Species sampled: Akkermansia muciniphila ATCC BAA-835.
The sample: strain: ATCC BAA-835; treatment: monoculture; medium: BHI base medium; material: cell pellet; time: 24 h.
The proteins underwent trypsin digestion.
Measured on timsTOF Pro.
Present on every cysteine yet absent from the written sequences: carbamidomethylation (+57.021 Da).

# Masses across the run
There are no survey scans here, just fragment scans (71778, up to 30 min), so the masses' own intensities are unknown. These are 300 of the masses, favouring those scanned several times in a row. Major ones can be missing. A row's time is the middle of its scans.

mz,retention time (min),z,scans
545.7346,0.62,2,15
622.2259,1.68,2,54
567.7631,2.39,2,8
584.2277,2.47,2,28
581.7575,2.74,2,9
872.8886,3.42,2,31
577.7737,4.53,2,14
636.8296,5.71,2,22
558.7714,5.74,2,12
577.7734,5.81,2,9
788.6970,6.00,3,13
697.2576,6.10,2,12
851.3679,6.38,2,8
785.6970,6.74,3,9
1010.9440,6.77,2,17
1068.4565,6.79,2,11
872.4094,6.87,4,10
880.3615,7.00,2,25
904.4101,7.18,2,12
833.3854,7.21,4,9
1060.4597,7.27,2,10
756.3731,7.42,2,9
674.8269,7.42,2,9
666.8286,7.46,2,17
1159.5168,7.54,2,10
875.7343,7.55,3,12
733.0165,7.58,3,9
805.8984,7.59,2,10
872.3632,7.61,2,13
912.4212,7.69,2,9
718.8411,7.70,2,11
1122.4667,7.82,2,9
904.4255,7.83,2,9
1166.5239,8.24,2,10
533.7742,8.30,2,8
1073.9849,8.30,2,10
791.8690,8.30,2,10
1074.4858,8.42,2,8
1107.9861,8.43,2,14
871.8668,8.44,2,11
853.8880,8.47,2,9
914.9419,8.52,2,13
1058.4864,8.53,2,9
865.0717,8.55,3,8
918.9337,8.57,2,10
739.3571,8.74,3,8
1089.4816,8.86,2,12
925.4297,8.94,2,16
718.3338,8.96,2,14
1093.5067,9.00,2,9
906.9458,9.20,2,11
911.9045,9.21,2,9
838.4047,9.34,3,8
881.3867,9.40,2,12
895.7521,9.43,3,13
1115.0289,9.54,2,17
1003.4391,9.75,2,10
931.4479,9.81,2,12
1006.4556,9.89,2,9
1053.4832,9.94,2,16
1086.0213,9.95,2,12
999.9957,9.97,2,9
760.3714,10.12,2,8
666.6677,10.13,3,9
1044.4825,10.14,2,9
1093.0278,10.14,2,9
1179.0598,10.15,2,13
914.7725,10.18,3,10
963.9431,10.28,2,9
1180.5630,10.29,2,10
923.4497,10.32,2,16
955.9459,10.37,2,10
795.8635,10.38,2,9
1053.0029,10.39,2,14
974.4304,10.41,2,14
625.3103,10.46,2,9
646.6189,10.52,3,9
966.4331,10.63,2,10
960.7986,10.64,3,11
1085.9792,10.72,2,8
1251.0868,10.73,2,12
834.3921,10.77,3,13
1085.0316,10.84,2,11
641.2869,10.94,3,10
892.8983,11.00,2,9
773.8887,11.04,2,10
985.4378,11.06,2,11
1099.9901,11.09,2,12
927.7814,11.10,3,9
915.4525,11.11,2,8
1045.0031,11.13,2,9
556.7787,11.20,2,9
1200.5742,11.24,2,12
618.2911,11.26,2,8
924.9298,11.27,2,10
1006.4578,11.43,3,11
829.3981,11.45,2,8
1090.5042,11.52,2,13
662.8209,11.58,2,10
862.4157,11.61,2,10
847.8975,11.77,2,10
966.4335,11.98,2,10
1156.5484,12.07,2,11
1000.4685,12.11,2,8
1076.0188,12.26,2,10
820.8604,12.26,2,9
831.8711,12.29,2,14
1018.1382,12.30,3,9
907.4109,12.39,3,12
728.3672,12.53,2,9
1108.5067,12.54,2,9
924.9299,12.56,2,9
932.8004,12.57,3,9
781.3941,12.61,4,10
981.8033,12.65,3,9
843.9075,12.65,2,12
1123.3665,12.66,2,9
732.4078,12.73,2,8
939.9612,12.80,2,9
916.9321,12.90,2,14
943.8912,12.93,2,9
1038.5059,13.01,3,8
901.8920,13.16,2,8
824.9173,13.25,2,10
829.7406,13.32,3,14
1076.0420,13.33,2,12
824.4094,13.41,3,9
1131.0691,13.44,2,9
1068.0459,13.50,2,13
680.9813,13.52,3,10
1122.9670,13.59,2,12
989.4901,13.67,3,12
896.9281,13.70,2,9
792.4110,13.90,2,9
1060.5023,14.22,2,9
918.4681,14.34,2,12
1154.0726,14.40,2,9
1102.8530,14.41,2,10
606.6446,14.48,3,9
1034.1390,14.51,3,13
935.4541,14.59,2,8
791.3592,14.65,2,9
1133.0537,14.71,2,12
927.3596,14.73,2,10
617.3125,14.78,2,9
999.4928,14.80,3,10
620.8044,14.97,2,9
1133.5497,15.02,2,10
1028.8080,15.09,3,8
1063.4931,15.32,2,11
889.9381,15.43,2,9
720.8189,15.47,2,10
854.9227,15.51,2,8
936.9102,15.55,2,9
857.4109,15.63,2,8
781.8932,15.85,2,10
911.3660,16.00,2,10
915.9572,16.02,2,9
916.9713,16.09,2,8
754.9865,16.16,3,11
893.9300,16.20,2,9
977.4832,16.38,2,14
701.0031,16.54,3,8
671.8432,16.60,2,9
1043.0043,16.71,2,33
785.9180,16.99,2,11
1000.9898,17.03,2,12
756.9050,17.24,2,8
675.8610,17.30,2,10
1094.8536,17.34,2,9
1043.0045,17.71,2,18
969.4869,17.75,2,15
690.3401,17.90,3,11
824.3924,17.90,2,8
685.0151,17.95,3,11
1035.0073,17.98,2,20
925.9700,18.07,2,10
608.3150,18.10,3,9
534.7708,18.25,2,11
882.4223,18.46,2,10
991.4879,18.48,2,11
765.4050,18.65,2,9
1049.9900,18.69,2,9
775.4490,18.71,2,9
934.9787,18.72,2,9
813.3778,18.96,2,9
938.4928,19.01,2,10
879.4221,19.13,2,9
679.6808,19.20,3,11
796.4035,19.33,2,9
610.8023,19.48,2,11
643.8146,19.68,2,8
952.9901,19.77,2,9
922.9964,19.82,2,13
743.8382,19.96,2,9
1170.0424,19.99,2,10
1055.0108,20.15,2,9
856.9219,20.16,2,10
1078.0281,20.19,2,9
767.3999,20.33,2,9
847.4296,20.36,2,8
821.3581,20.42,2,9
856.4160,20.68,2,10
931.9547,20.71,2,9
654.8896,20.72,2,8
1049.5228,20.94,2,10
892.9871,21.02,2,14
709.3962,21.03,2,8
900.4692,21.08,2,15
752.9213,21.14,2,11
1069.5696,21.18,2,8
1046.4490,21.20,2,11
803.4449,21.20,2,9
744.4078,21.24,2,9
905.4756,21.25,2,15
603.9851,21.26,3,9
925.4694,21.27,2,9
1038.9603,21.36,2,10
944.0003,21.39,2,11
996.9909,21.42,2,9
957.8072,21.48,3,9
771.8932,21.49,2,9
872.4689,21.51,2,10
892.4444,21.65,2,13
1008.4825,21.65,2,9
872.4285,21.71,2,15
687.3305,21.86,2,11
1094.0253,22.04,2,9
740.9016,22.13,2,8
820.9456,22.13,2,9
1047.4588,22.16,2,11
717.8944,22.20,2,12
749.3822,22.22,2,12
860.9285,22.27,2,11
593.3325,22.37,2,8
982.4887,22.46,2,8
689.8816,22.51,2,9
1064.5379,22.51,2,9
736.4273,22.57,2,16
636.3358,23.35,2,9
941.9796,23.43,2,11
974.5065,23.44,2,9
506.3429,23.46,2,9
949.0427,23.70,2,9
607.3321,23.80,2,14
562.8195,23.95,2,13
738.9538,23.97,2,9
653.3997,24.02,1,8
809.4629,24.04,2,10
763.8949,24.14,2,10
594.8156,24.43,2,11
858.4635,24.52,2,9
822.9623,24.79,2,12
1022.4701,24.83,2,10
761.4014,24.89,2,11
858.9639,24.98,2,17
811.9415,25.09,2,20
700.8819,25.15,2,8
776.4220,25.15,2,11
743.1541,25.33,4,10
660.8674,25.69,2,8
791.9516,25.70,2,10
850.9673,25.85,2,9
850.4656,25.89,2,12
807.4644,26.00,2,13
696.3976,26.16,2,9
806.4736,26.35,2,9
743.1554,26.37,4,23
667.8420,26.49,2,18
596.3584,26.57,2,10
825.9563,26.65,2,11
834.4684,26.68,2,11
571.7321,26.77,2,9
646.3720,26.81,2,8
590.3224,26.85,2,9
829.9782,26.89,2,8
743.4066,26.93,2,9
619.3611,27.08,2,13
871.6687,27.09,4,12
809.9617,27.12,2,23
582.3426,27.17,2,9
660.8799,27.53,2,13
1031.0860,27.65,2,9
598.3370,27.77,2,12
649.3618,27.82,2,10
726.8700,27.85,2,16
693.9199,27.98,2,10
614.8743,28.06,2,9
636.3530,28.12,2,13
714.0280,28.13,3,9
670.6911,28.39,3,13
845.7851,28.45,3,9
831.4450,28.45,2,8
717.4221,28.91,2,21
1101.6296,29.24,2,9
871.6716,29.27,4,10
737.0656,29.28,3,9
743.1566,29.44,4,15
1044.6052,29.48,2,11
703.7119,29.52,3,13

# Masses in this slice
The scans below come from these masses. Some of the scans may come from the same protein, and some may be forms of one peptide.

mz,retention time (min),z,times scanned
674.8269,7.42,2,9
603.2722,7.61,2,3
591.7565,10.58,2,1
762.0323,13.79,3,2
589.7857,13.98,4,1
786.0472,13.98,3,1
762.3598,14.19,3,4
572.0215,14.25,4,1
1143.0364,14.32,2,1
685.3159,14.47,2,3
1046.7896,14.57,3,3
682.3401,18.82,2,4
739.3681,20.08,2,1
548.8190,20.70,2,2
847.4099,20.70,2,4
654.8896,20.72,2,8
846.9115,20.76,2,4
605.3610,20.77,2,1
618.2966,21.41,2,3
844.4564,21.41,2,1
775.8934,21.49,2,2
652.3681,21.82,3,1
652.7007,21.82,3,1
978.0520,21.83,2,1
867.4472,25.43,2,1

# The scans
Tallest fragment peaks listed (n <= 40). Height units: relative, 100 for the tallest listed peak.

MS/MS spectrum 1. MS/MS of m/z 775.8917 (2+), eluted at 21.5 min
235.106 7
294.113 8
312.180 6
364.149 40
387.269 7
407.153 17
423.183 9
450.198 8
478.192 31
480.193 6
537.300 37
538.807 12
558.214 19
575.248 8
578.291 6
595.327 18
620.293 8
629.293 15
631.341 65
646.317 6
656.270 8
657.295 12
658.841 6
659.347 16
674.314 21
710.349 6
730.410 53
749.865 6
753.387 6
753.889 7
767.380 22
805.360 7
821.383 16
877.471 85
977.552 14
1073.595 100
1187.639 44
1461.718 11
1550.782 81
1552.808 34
Assignments:
  387.269 y3
  631.341 y5
  730.410 y6
  877.471 y7
  1073.595 y9
  537.300 y9^2
  1187.639 y10
  658.841 y11^2
  235.106 b2
  364.149 b3
  478.192 b4
  575.248 b5
  674.314 b6
  821.383 b7
  1461.718 y12-18
  558.214 b5-17
  657.295 b6-17
  450.198 a4
  646.317 a6
  767.380 prec-17^2
  1550.782 prec
  407.153 int YEN
Assignment: AYENPVFVEDLVR
Chance of being right: 99%
From: GTP cyclohydrolase FolE2 (folE2, B2ULP4)

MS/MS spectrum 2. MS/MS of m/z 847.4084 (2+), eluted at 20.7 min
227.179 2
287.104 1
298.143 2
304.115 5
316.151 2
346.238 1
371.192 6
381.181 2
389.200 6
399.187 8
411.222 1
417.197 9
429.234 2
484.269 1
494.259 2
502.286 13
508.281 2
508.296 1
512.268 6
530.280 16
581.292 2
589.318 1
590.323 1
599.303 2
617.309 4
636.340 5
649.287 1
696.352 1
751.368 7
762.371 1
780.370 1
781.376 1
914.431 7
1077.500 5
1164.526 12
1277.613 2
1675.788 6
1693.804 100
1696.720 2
Assignments:
  508.281 y4
  636.340 y5
  751.368 y6
  914.431 y7
  1077.500 y8
  1164.526 y9
  1277.613 y10
  304.115 b3
  417.197 b4
  530.280 b5
  617.309 b6
  780.370 b7
  399.187 b4-18
  512.268 b5-18
  599.303 b6-18
  762.371 b7-18
  389.200 a4
  502.286 a5
  589.318 a6
  1693.804 prec
  429.234 int N[Deamidated]SLI
Assignment: TN[Deamidated]SLISYYDQSFVR
Chance of being right: 95%
From: Uncharacterized protein (Amuc_1219, B2URF9)

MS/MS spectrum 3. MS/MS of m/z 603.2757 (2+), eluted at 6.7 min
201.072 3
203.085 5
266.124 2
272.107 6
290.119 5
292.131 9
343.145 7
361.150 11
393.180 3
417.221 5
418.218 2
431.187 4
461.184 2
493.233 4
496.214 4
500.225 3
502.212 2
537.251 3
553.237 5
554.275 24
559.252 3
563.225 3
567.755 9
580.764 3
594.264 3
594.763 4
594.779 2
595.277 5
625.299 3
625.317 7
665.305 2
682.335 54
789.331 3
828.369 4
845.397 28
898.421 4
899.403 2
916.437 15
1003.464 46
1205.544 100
Assignments:
  417.221 y3
  554.275 y4
  625.317 y5
  682.335 y6
  845.397 y7
  916.437 y8
  1003.464 y9
  567.755 y10^2
  203.085 b2
  290.119 b3
  361.150 b4
  789.331 b8
  537.251 y4-17
  665.305 y6-17
  828.369 y7-17
  899.403 y8-17
  493.233 y9-18^2
  559.252 y10-17^2
  272.107 b3-18
  343.145 b4-18
  563.225 b6-18
  594.264 prec-18^2
  594.763 prec-17^2
  1205.544 prec
  266.124 int GAH
Assignment: AMSAYGAHNQR
Chance of being right: 99%
From: GTP cyclohydrolase FolE2 (folE2, B2ULP4)

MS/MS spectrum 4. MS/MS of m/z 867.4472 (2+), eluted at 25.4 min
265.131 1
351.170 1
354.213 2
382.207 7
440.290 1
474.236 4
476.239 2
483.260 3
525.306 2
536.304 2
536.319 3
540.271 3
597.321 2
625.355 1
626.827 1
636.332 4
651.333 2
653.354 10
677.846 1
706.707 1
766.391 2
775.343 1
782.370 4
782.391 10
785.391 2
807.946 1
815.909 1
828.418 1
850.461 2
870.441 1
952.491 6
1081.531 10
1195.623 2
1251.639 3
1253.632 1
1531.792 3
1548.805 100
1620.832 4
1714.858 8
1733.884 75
Assignments:
  536.319 y4
  1081.531 y9
  1251.639 y11
  1548.805 y14
  382.207 b4
  483.260 b5
  540.271 b6
  653.354 b7
  782.391 b8
  952.491 b10
  1531.792 y14-17
  766.391 y14-17^2
  265.131 b3-18
  636.332 b7-17
  354.213 a4
  1733.884 prec
  597.321 int PVTGIE
Assignment: NAPVTGIEGLMDYVVR
Chance of being right: 99%
From: GTP cyclohydrolase FolE2 (folE2, B2ULP4)

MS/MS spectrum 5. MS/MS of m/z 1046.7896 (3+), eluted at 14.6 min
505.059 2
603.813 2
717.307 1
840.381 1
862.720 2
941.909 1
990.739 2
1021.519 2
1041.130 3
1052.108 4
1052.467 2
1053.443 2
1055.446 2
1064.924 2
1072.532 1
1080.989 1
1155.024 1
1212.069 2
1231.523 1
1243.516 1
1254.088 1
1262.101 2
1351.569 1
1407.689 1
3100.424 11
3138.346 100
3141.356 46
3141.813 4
Assignments: -
Assignment: no reliable match

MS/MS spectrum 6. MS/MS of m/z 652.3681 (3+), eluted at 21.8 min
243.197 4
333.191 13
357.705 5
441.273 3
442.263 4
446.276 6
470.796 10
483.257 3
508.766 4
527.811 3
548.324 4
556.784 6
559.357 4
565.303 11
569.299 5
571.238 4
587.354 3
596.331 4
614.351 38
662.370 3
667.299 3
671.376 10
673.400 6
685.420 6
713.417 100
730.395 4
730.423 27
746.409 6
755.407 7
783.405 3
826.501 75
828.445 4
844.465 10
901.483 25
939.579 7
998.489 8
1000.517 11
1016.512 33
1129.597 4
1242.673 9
Assignments:
  333.191 y2
  446.276 y3
  559.357 y4
  673.400 y5
  730.423 y6
  844.465 y7
  901.483 y8
  1016.512 y9
  508.766 y9^2
  1129.597 y10
  565.303 y10^2
  1242.673 y11
  671.376 y12^2
  614.351 b6
  713.417 b7
  826.501 b8
  939.579 b9
  527.811 b10^2
  755.407 b15^2
  998.489 y9-18
  556.784 y10-17^2
  662.370 y12-18^2
  483.257 b5-18
  596.331 b6-18
  746.409 b15-18^2
  685.420 a7
Assignment: KAETAIVLLDGNGNIIWK
Chance of being right: 99%
From: Uncharacterized protein (Amuc_1219, B2URF9)

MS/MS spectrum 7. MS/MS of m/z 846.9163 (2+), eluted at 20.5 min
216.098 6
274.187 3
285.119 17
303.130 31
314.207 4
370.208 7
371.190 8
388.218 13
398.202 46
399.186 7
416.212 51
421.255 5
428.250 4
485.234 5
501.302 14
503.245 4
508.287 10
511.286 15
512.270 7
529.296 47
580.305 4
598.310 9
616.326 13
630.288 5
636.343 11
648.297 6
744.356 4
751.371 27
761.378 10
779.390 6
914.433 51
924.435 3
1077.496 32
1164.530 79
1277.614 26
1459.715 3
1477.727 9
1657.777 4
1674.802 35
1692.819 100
Compared with scan 2, this peptide measures about 0.98 Da lighter. Recurring here: scan 2's y4, y5, y6, y7, y8, y9 and y10. Moved by the same mass: scan 2's b3 to 303.130, b4 to 416.212, b5 to 529.296, b6 to 616.326, b7 to 779.390.
Assignments:
  274.187 y2
  421.255 y3
  508.287 y4
  636.343 y5
  751.371 y6
  914.433 y7
  1077.496 y8
  1164.530 y9
  1277.614 y10
  1477.727 y12
  216.098 b2
  303.130 b3
  416.212 b4
  529.296 b5
  616.326 b6
  779.390 b7
  1459.715 y12-18
  285.119 b3-18
  398.202 b4-18
  399.186 b4-17
  511.286 b5-18
  512.270 b5-17
  761.378 b7-18
  924.435 b8-18
  388.218 a4
  501.302 a5
  1692.819 prec
  314.207 int SLI
  428.250 int NSLI
Assignment: TNSLISYYDQSFVR
Chance of being right: 99%
From: Uncharacterized protein (Amuc_1219, B2URF9)

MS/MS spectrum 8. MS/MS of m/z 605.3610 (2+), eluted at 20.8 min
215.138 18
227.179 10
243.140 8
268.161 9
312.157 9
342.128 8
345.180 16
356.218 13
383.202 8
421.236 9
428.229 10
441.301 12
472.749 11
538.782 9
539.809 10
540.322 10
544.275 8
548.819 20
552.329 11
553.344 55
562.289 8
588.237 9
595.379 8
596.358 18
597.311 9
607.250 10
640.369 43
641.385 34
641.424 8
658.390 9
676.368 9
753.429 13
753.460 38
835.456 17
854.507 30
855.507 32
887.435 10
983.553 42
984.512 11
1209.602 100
Assignments:
  553.344 y5
  640.369 y6
  753.460 y7
  854.507 y8
  983.553 y9
  548.819 y10^2
  227.179 b2
  356.218 b3
  539.809 y10-18^2
  552.329 b5-18
  596.358 prec-18^2
  215.138 int TL
  855.507 y8 iso1
Assignment: ILETLSPLAPR
Chance of being right: 99%
From: Uncharacterized protein (Amuc_1219, B2URF9)

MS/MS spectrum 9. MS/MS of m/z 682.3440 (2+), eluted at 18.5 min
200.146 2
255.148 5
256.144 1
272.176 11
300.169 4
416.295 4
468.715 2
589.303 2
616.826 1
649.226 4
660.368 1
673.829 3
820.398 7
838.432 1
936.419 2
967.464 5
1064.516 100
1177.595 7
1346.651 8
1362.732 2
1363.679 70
Assignments:
  416.295 y3
  660.368 y5
  820.398 y6
  967.464 y7
  1064.516 y8
  1177.595 y9
  589.303 y9^2
  300.169 b2
  272.176 a2
  673.829 prec-17^2
  1363.679 prec
  649.226 int PFCED
Assignment: WLPFCEDLRK
Chance of being right: 65%
Runners-up: WLPFCEDIRK (30%)
Mass alone cannot separate the I and L versions.
From: Uncharacterized protein (Amuc_1219, B2URF9)

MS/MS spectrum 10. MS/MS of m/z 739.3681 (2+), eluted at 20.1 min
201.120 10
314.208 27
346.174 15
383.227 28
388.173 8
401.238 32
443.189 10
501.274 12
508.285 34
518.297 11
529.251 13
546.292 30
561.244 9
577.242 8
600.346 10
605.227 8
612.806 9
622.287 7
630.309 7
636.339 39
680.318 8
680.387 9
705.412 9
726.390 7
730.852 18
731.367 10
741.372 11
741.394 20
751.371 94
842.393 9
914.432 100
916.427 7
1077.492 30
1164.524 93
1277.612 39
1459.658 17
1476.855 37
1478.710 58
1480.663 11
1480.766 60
Relative to scan 7, this peptide measures about 215.10 Da lighter. Shared peaks include that scan's y4, y5, y6, y7, y8, y9 and y10. Shifted by that mass: that scan's b4 to 201.120 (b2 here), b5 to 314.208 (b3 here), b6 to 401.238 (b4 here).
Assignments:
  508.285 y4
  636.339 y5
  751.371 y6
  914.432 y7
  1077.492 y8
  1164.524 y9
  1277.612 y10
  201.120 b2
  314.208 b3
  401.238 b4
  842.393 b7
  630.309 y10-18^2
  383.227 b4-18
  546.292 b5-18
  730.852 prec-17^2
Assignment: SLISYYDQSFVR
Chance of being right: 99%
From: Uncharacterized protein (Amuc_1219, B2URF9)

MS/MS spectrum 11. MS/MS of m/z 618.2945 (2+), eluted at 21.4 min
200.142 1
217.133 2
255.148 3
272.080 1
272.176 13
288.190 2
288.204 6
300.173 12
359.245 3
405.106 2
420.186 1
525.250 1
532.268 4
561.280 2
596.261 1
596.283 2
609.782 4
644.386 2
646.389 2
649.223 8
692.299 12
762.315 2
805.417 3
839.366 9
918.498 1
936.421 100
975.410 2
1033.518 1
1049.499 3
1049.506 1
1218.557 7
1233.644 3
Assignments:
  288.204 y2
  532.268 y4
  692.299 y5
  839.366 y6
  420.186 y6^2
  936.421 y7
  1049.506 y8
  525.250 y8^2
  300.173 b2
  272.176 a2
  609.782 prec-17^2
  405.106 int CED
  649.223 int PFCED
Assignment: WLPFCEDLR
Chance of being right: 65%
Runners-up: WLPFCEDIR (30%)
Mass alone cannot separate the I and L versions.
From: Uncharacterized protein (Amuc_1219, B2URF9)

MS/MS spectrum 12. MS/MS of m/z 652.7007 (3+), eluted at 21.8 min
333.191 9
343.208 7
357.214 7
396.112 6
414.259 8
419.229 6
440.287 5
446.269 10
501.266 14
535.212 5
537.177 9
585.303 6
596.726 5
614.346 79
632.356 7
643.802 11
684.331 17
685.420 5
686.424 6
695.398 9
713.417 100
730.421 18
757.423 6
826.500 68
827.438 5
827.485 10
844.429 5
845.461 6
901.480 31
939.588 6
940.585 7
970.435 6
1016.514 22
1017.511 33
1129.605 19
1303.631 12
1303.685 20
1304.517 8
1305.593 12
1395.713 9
Assignments:
  333.191 y2
  446.269 y3
  730.421 y6
  901.480 y8
  1016.514 y9
  1129.605 y10
  501.266 b5
  614.346 b6
  713.417 b7
  357.214 b7^2
  826.500 b8
  939.588 b9
  827.438 y7-17
  695.398 b7-18
  685.420 a7
  686.424 a7 iso1
  940.585 b9 iso1
  1017.511 y9 iso1
Assignment: KAETAIVLLDGNGNIIWK via the M+1 peak
Chance of being right: 99%
From: Uncharacterized protein (Amuc_1219, B2URF9)

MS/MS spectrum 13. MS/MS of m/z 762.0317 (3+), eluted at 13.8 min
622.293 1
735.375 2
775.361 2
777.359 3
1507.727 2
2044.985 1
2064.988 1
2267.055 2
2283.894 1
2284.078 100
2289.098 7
Assignments:
  777.359 y8
  775.361 y15^2
  622.293 b5
  735.375 b6
  1507.727 b13
  2284.078 prec
Assignment: NQEIHLPTPNPEHPYGGGNGR
Chance of being right: 60%
From: Uncharacterized protein (Amuc_1219, B2URF9), if the peptide is right

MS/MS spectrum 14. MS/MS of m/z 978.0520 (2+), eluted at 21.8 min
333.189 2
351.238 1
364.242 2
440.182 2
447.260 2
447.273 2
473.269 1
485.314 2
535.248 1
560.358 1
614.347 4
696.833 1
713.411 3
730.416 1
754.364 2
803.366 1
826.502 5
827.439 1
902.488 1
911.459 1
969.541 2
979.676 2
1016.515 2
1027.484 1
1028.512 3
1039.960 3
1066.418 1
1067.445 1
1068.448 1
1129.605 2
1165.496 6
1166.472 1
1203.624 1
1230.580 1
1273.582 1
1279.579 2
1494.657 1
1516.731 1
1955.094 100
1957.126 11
The same neutral mass as scan 6, in a different charge state and at about the same time. Shared peaks include that scan's b6, b7, b8, y2, y6, y9 and y10.
Assignments:
  333.189 y2
  730.416 y6
  1016.515 y9
  1129.605 y10
  614.347 b6
  713.411 b7
  826.502 b8
  827.439 y7-17
  969.541 prec-17^2
  1955.094 prec
Assignment: KAETAIVLLDGNGNIIWK
Chance of being right: 90%
From: Uncharacterized protein (Amuc_1219, B2URF9)

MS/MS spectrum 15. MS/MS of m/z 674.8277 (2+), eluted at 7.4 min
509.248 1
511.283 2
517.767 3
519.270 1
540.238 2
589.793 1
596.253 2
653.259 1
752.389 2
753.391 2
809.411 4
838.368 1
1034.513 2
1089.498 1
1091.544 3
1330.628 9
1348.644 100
Assignments: -
Assignment: unassigned

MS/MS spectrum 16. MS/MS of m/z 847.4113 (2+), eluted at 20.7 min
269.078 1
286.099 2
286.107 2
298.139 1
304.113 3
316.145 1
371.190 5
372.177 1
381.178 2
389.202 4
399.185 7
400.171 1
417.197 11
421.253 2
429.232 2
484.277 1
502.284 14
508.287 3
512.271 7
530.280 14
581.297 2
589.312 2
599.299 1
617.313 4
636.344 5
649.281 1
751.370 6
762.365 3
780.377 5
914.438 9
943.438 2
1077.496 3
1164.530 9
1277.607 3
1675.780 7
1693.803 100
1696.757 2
The same precursor as scan 2 and at about the same time. The peaks in common include scan 2's b7, y4, y5, y6, y7, y8, y9 and y10.
Assignments:
  421.253 y3
  508.287 y4
  636.344 y5
  751.370 y6
  914.438 y7
  1077.496 y8
  1164.530 y9
  1277.607 y10
  304.113 b3
  417.197 b4
  530.280 b5
  617.313 b6
  780.377 b7
  943.438 b8
  399.185 b4-18
  400.171 b4-17
  512.271 b5-18
  599.299 b6-18
  762.365 b7-18
  389.202 a4
  502.284 a5
  1693.803 prec
  429.232 int N[Deamidated]SLI
Assignment: TN[Deamidated]SLISYYDQSFVR
Chance of being right: 85%
From: Uncharacterized protein (Amuc_1219, B2URF9)

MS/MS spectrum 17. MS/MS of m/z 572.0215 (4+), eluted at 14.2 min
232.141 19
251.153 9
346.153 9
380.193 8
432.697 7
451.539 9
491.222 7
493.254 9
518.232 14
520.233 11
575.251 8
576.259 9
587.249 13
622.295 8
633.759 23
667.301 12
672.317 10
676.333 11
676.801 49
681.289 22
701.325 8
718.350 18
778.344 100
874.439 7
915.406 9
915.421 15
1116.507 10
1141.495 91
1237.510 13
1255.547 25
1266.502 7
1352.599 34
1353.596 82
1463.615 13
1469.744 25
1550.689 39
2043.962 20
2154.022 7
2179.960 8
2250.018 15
Assignments:
  232.141 y2
  1255.547 y12
  1352.599 y13
  676.801 y13^2
  451.539 y13^3
  1550.689 y15
  622.295 b5
  2154.022 y20-17
  718.350 b6-17
  380.193 int EIH
Assignment: NQEIHLPTPDPEHPYGGGNGR
Chance of being right: 90%
From: Uncharacterized protein (Amuc_1219, B2URF9) (or a close relative)

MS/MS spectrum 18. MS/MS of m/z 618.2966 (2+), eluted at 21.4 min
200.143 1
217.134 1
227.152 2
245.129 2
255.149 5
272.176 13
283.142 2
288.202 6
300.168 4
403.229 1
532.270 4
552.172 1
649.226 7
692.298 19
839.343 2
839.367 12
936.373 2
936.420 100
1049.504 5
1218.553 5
Assignments:
  288.202 y2
  403.229 y3
  532.270 y4
  692.298 y5
  839.367 y6
  936.420 y7
  1049.504 y8
  300.168 b2
  272.176 a2
  217.134 int PF-28
  245.129 int PF
  552.172 int FCED
  649.226 int PFCED
Assignment: WLPFCEDLR
Chance of being right: 65%
Runners-up: WLPFCEDIR (30%)
Mass alone cannot separate the I and L versions.
From: Uncharacterized protein (Amuc_1219, B2URF9)

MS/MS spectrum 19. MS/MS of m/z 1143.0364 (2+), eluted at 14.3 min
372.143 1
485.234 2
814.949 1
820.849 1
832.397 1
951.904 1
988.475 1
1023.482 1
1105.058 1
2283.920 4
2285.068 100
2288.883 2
Assignments:
  832.397 y16^2
  485.234 b4
  2285.068 prec
Assignment: NQEIHLPTPNPEHPYGGGN[Deamidated]GR
Chance of being right: 45%
From: Uncharacterized protein (Amuc_1219, B2URF9), if the peptide is right

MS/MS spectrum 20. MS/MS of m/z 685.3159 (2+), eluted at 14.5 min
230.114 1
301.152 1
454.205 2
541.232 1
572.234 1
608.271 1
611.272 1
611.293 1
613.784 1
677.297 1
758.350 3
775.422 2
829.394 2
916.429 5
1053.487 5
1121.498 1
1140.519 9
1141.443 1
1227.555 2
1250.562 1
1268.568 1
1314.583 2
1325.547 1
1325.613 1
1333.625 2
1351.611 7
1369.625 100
Assignments:
  611.293 y4
  758.350 y5
  829.394 y6
  916.429 y7
  1053.487 y8
  1140.519 y9
  1268.568 y10
  230.114 b2
  454.205 b4
  541.232 b5
  1250.562 y10-18
  1369.625 prec
Assignment: TQSHSAFSWYR
Chance of being right: 99%
From: GTP cyclohydrolase FolE2 (folE2, B2ULP4)

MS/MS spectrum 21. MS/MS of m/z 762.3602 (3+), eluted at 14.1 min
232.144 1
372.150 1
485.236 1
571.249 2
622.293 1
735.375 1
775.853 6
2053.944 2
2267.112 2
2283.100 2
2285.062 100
Assignments:
  232.144 y2
  775.853 y15^2
  372.150 b3
  485.236 b4
  622.293 b5
  735.375 b6
  2053.944 b19
  2285.062 prec
Assignment: NQEIHLPTPDPEHPYGGGNGR
Chance of being right: 90%
From: Uncharacterized protein (Amuc_1219, B2URF9) (or a close relative)

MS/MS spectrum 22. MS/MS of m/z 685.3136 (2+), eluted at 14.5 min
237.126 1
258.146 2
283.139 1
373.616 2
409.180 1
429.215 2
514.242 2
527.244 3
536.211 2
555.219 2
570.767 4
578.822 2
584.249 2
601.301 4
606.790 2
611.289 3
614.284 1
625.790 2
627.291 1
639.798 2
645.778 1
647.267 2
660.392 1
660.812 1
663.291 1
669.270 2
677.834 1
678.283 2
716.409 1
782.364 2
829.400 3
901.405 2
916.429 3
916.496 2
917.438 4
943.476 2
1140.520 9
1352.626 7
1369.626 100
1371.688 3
The same precursor as scan 20 and at about the same time. Shared peaks include that scan's y4, y6, y7 and y9.
Assignments:
  611.289 y4
  829.400 y6
  916.429 y7
  527.244 y8^2
  1140.520 y9
  570.767 y9^2
  625.790 y10-18^2
  1369.626 prec
Assignment: TQSHSAFSWYR
Chance of being right: 90%
From: GTP cyclohydrolase FolE2 (folE2, B2ULP4)

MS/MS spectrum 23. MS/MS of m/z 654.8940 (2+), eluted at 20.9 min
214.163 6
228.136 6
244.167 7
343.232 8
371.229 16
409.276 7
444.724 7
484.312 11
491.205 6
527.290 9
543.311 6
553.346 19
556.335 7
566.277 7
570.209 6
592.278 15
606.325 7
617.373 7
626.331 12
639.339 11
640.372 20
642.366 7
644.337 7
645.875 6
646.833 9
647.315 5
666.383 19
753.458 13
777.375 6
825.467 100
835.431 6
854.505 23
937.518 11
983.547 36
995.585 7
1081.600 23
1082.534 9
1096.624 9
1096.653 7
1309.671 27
Against scan 8, this peptide measures about 99.07 Da heavier. Shared peaks include that scan's y5, y6, y7, y8 and y9.
Assignments:
  553.346 y5
  640.372 y6
  753.458 y7
  854.505 y8
  983.547 y9
  1096.624 y10
  556.335 b5
Assignment: VILETLSPLAPR
Chance of being right: 99%
From: Uncharacterized protein (Amuc_1219, B2URF9)

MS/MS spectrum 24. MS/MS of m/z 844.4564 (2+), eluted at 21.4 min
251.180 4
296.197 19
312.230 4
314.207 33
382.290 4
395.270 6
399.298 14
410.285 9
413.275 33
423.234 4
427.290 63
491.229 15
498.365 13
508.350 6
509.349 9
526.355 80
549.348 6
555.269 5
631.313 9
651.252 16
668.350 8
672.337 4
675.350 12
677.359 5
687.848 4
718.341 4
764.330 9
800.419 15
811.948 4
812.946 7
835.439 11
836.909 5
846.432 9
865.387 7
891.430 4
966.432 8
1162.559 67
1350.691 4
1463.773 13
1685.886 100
Assignments:
  491.229 y4
  651.252 y5
  764.330 y6
  865.387 y7
  966.432 y8
  1162.559 y10
  631.313 y11^2
  687.848 y12^2
  314.207 b3
  427.290 b4
  526.355 b5
  296.197 b3-18
  508.350 b5-18
  498.365 a5
  835.439 prec-18^2
  413.275 int TVIV
  672.337 int PVTTLC
Assignment: LTVIVPVTTLCPCSK
Chance of being right: 99%
From: GTP cyclohydrolase FolE2 (folE2, B2ULP4)

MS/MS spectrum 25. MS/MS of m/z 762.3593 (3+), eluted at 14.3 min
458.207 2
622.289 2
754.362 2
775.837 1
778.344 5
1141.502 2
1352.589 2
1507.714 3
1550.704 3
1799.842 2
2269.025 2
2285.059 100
Same neutral mass as scan 17, at another charge and at about the same time. The peaks in common include scan 17's b5, y13 and y15.
Assignments:
  1352.589 y13
  1550.704 y15
  622.289 b5
  2285.059 prec
Assignment: NQEIHLPTPDPEHPYGGGNGR
Chance of being right: 60%
From: Uncharacterized protein (Amuc_1219, B2URF9) (or a close relative), if the peptide is right

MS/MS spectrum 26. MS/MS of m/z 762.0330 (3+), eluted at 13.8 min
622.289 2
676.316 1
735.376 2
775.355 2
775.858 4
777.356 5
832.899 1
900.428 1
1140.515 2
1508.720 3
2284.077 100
Assignments:
  777.356 y8
  1140.515 y11
  676.316 y13^2
  775.355 y15^2
  900.428 y17^2
  622.289 b5
  735.376 b6
  2284.077 prec
Assignment: NQEIHLPTPNPEHPYGGGNGR
Chance of being right: 90%
From: Uncharacterized protein (Amuc_1219, B2URF9)

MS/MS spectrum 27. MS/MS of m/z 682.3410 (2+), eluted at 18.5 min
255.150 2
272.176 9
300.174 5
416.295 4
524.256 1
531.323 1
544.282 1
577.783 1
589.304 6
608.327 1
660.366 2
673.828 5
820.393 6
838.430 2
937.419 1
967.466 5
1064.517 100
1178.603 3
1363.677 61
Assignments:
  416.295 y3
  531.323 y4
  660.366 y5
  820.393 y6
  967.466 y7
  1064.517 y8
  589.304 y9^2
  300.174 b2
  524.256 y8-17^2
  272.176 a2
  673.828 prec-17^2
  1363.677 prec
Assignment: WLPFCEDLRK
Chance of being right: 65%
Runners-up: WLPFCEDIRK (30%)
Mass alone cannot separate the I and L versions.
From: Uncharacterized protein (Amuc_1219, B2URF9)

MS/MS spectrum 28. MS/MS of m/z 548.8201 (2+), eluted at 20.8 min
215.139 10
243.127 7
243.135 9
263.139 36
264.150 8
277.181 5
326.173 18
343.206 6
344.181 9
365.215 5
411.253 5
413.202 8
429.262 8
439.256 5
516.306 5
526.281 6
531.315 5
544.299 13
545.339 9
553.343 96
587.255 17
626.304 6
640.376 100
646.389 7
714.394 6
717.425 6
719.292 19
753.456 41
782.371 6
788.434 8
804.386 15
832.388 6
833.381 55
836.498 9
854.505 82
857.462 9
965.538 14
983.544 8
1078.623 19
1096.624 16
Compared with scan 8, the neutral mass is about 113.08 Da lighter. The peaks in common include scan 8's y5, y6, y7, y8 and y9. Moved by the same mass: that scan's b3 to 243.135 (b2 here).
Assignments:
  343.206 y3
  553.343 y5
  277.181 y5^2
  640.376 y6
  753.456 y7
  854.505 y8
  983.544 y9
  243.135 b2
  344.181 b3
  544.299 b5
  836.498 y8-18
  965.538 y9-18
  326.173 b3-18
  439.256 b4-18
  526.281 b5-18
  215.139 a2
Assignment: LETLSPLAPR
Chance of being right: 99%
From: Uncharacterized protein (Amuc_1219, B2URF9)

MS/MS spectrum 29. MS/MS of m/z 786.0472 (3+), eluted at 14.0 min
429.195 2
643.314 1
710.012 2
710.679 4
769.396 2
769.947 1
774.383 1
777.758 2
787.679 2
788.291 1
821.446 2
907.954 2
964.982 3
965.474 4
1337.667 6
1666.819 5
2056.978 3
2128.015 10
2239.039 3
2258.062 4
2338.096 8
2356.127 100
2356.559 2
Assignments:
  821.446 y7
  1337.667 y11
  769.396 y13^2
  1666.819 y14
  2056.978 y17
  2128.015 y18
  710.012 y18^3
  429.195 b4
  2239.039 y19-18
  2356.127 prec
Assignment: VEAENFESIHNHQAYAVIER
Chance of being right: 90%
From: GTP cyclohydrolase FolE2 (folE2, B2ULP4)

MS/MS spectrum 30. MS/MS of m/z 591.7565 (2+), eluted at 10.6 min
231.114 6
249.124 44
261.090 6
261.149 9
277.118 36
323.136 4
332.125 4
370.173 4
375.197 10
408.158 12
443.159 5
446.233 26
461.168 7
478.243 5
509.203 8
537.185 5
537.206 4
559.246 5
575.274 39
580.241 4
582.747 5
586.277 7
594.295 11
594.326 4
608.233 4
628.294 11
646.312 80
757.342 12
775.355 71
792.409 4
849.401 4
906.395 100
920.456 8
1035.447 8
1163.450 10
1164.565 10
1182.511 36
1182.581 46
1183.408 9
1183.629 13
Assignments:
  375.197 y3
  446.233 y4
  575.274 y5
  646.312 y6
  775.355 y7
  906.395 y8
  1035.447 y9
  277.118 b2
  408.158 b3
  537.206 b4
  608.233 b5
  628.294 y6-18
  757.342 y7-18
  249.124 a2
  509.203 a4
  580.241 a5
  582.747 prec-18^2
  1182.511 prec
  261.090 int EM
  332.125 int MEA
  461.168 int EMEA
Assignment: FEMEAEANNK
Chance of being right: 99%
From: GTP cyclohydrolase FolE2 (folE2, B2ULP4)

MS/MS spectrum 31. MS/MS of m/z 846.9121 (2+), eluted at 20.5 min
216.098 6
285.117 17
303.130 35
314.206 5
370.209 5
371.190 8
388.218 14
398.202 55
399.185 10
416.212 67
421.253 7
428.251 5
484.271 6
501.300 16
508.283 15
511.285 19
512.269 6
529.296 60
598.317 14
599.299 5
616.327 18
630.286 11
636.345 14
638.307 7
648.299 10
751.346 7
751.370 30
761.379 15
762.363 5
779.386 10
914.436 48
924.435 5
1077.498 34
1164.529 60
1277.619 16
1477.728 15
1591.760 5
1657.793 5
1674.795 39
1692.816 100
The same precursor as scan 7 and at about the same time. Shared peaks include scan 7's y4, y5, y6, y7, y8, y9, y10 and y12.
Assignments:
  421.253 y3
  508.283 y4
  636.345 y5
  751.370 y6
  914.436 y7
  1077.498 y8
  1164.529 y9
  1277.619 y10
  1477.728 y12
  1591.760 y13
  216.098 b2
  303.130 b3
  416.212 b4
  529.296 b5
  616.327 b6
  779.386 b7
  285.117 b3-18
  398.202 b4-18
  399.185 b4-17
  511.285 b5-18
  512.269 b5-17
  598.317 b6-18
  599.299 b6-17
  761.379 b7-18
  762.363 b7-17
  924.435 b8-18
  388.218 a4
  501.300 a5
  1692.816 prec
  314.206 int SLI
  428.251 int NSLI
Assignment: TNSLISYYDQSFVR
Chance of being right: 99%
From: Uncharacterized protein (Amuc_1219, B2URF9)

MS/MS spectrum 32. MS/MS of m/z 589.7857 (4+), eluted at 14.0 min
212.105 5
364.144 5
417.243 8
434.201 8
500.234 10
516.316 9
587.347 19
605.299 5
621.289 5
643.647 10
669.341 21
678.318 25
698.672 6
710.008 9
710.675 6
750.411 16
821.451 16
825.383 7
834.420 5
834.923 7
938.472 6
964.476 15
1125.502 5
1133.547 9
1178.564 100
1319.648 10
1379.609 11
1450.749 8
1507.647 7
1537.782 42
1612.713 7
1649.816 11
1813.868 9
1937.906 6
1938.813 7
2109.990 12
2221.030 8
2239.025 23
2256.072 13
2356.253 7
Assignments:
  417.243 y3
  516.316 y4
  587.347 y5
  750.411 y6
  821.451 y7
  669.341 y11^2
  1450.749 y12
  1537.782 y13
  1813.868 y15
  605.299 y15^3
  964.476 y16^2
  710.008 y18^3
  1319.648 y11-18
  1649.816 y14-17
  2109.990 y18-18
  2239.025 y19-18
  1178.564 prec^2
  434.201 int QAYA
Assignment: VEAENFESIHNHQAYAVIER
Chance of being right: 99%
From: GTP cyclohydrolase FolE2 (folE2, B2ULP4)

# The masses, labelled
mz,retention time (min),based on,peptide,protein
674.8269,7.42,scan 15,no label,-
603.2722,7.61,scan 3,AMSAYGAHNQR,folE2
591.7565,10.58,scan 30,FEMEAEANNK,folE2
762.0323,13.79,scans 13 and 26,NQEIHLPTPNPEHPYGGGNGR,Uncharacterized protein (B2URF9)
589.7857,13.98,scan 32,VEAENFESIHNHQAYAVIER,folE2
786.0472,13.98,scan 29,VEAENFESIHNHQAYAVIER,folE2
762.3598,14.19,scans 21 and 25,NQEIHLPTPDPEHPYGGGNGR,Uncharacterized protein (B2URF9) (or a close relative)
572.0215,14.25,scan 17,NQEIHLPTPDPEHPYGGGNGR,Uncharacterized protein (B2URF9) (or a close relative)
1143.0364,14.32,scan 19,NQEIHLPTPNPEHPYGGGN[Deamidated]GR (only a guess),"Uncharacterized protein (B2URF9), if the peptide is right"
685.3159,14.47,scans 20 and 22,TQSHSAFSWYR,folE2
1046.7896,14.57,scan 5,no label,-
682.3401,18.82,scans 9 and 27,WLPFCEDLRK (I or L uncertain),Uncharacterized protein (B2URF9)
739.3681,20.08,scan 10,SLISYYDQSFVR,Uncharacterized protein (B2URF9)
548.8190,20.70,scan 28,LETLSPLAPR,Uncharacterized protein (B2URF9)
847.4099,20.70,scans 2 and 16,TN[Deamidated]SLISYYDQSFVR,Uncharacterized protein (B2URF9)
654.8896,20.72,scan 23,VILETLSPLAPR,Uncharacterized protein (B2URF9)
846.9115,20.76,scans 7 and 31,TNSLISYYDQSFVR,Uncharacterized protein (B2URF9)
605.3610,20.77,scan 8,ILETLSPLAPR,Uncharacterized protein (B2URF9)
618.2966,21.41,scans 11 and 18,WLPFCEDLR (I or L uncertain),Uncharacterized protein (B2URF9)
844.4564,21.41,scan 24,LTVIVPVTTLCPCSK,folE2
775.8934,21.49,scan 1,AYENPVFVEDLVR,folE2
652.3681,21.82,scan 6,KAETAIVLLDGNGNIIWK,Uncharacterized protein (B2URF9)
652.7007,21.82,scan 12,KAETAIVLLDGNGNIIWK via the M+1 peak,Uncharacterized protein (B2URF9)
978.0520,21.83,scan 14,KAETAIVLLDGNGNIIWK,Uncharacterized protein (B2URF9)
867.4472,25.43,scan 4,NAPVTGIEGLMDYVVR,folE2

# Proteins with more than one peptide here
- Scans 1, 3, 4, 20, 22, 24, 29, 30 and 32: 7 peptides of GTP cyclohydrolase FolE2 (folE2, B2ULP4). These scans cover residues 109-134, 140-165, 212-224 and 230-260 of its 264 residues.
- Scans 2, 6, 7, 8, 9, 10, 11, 12, 14, 16, 17, 18, 21, 23, 26, 27, 28 and 31: 10 peptides of Uncharacterized protein (Amuc_1219, B2URF9). These scans cover residues 3-23, 67-76, 119-132, 140-157 and 172-183 of its 187 residues. 1 of the peptides could also come from a close relative. Scans 13, 19 and 25 may belong here too.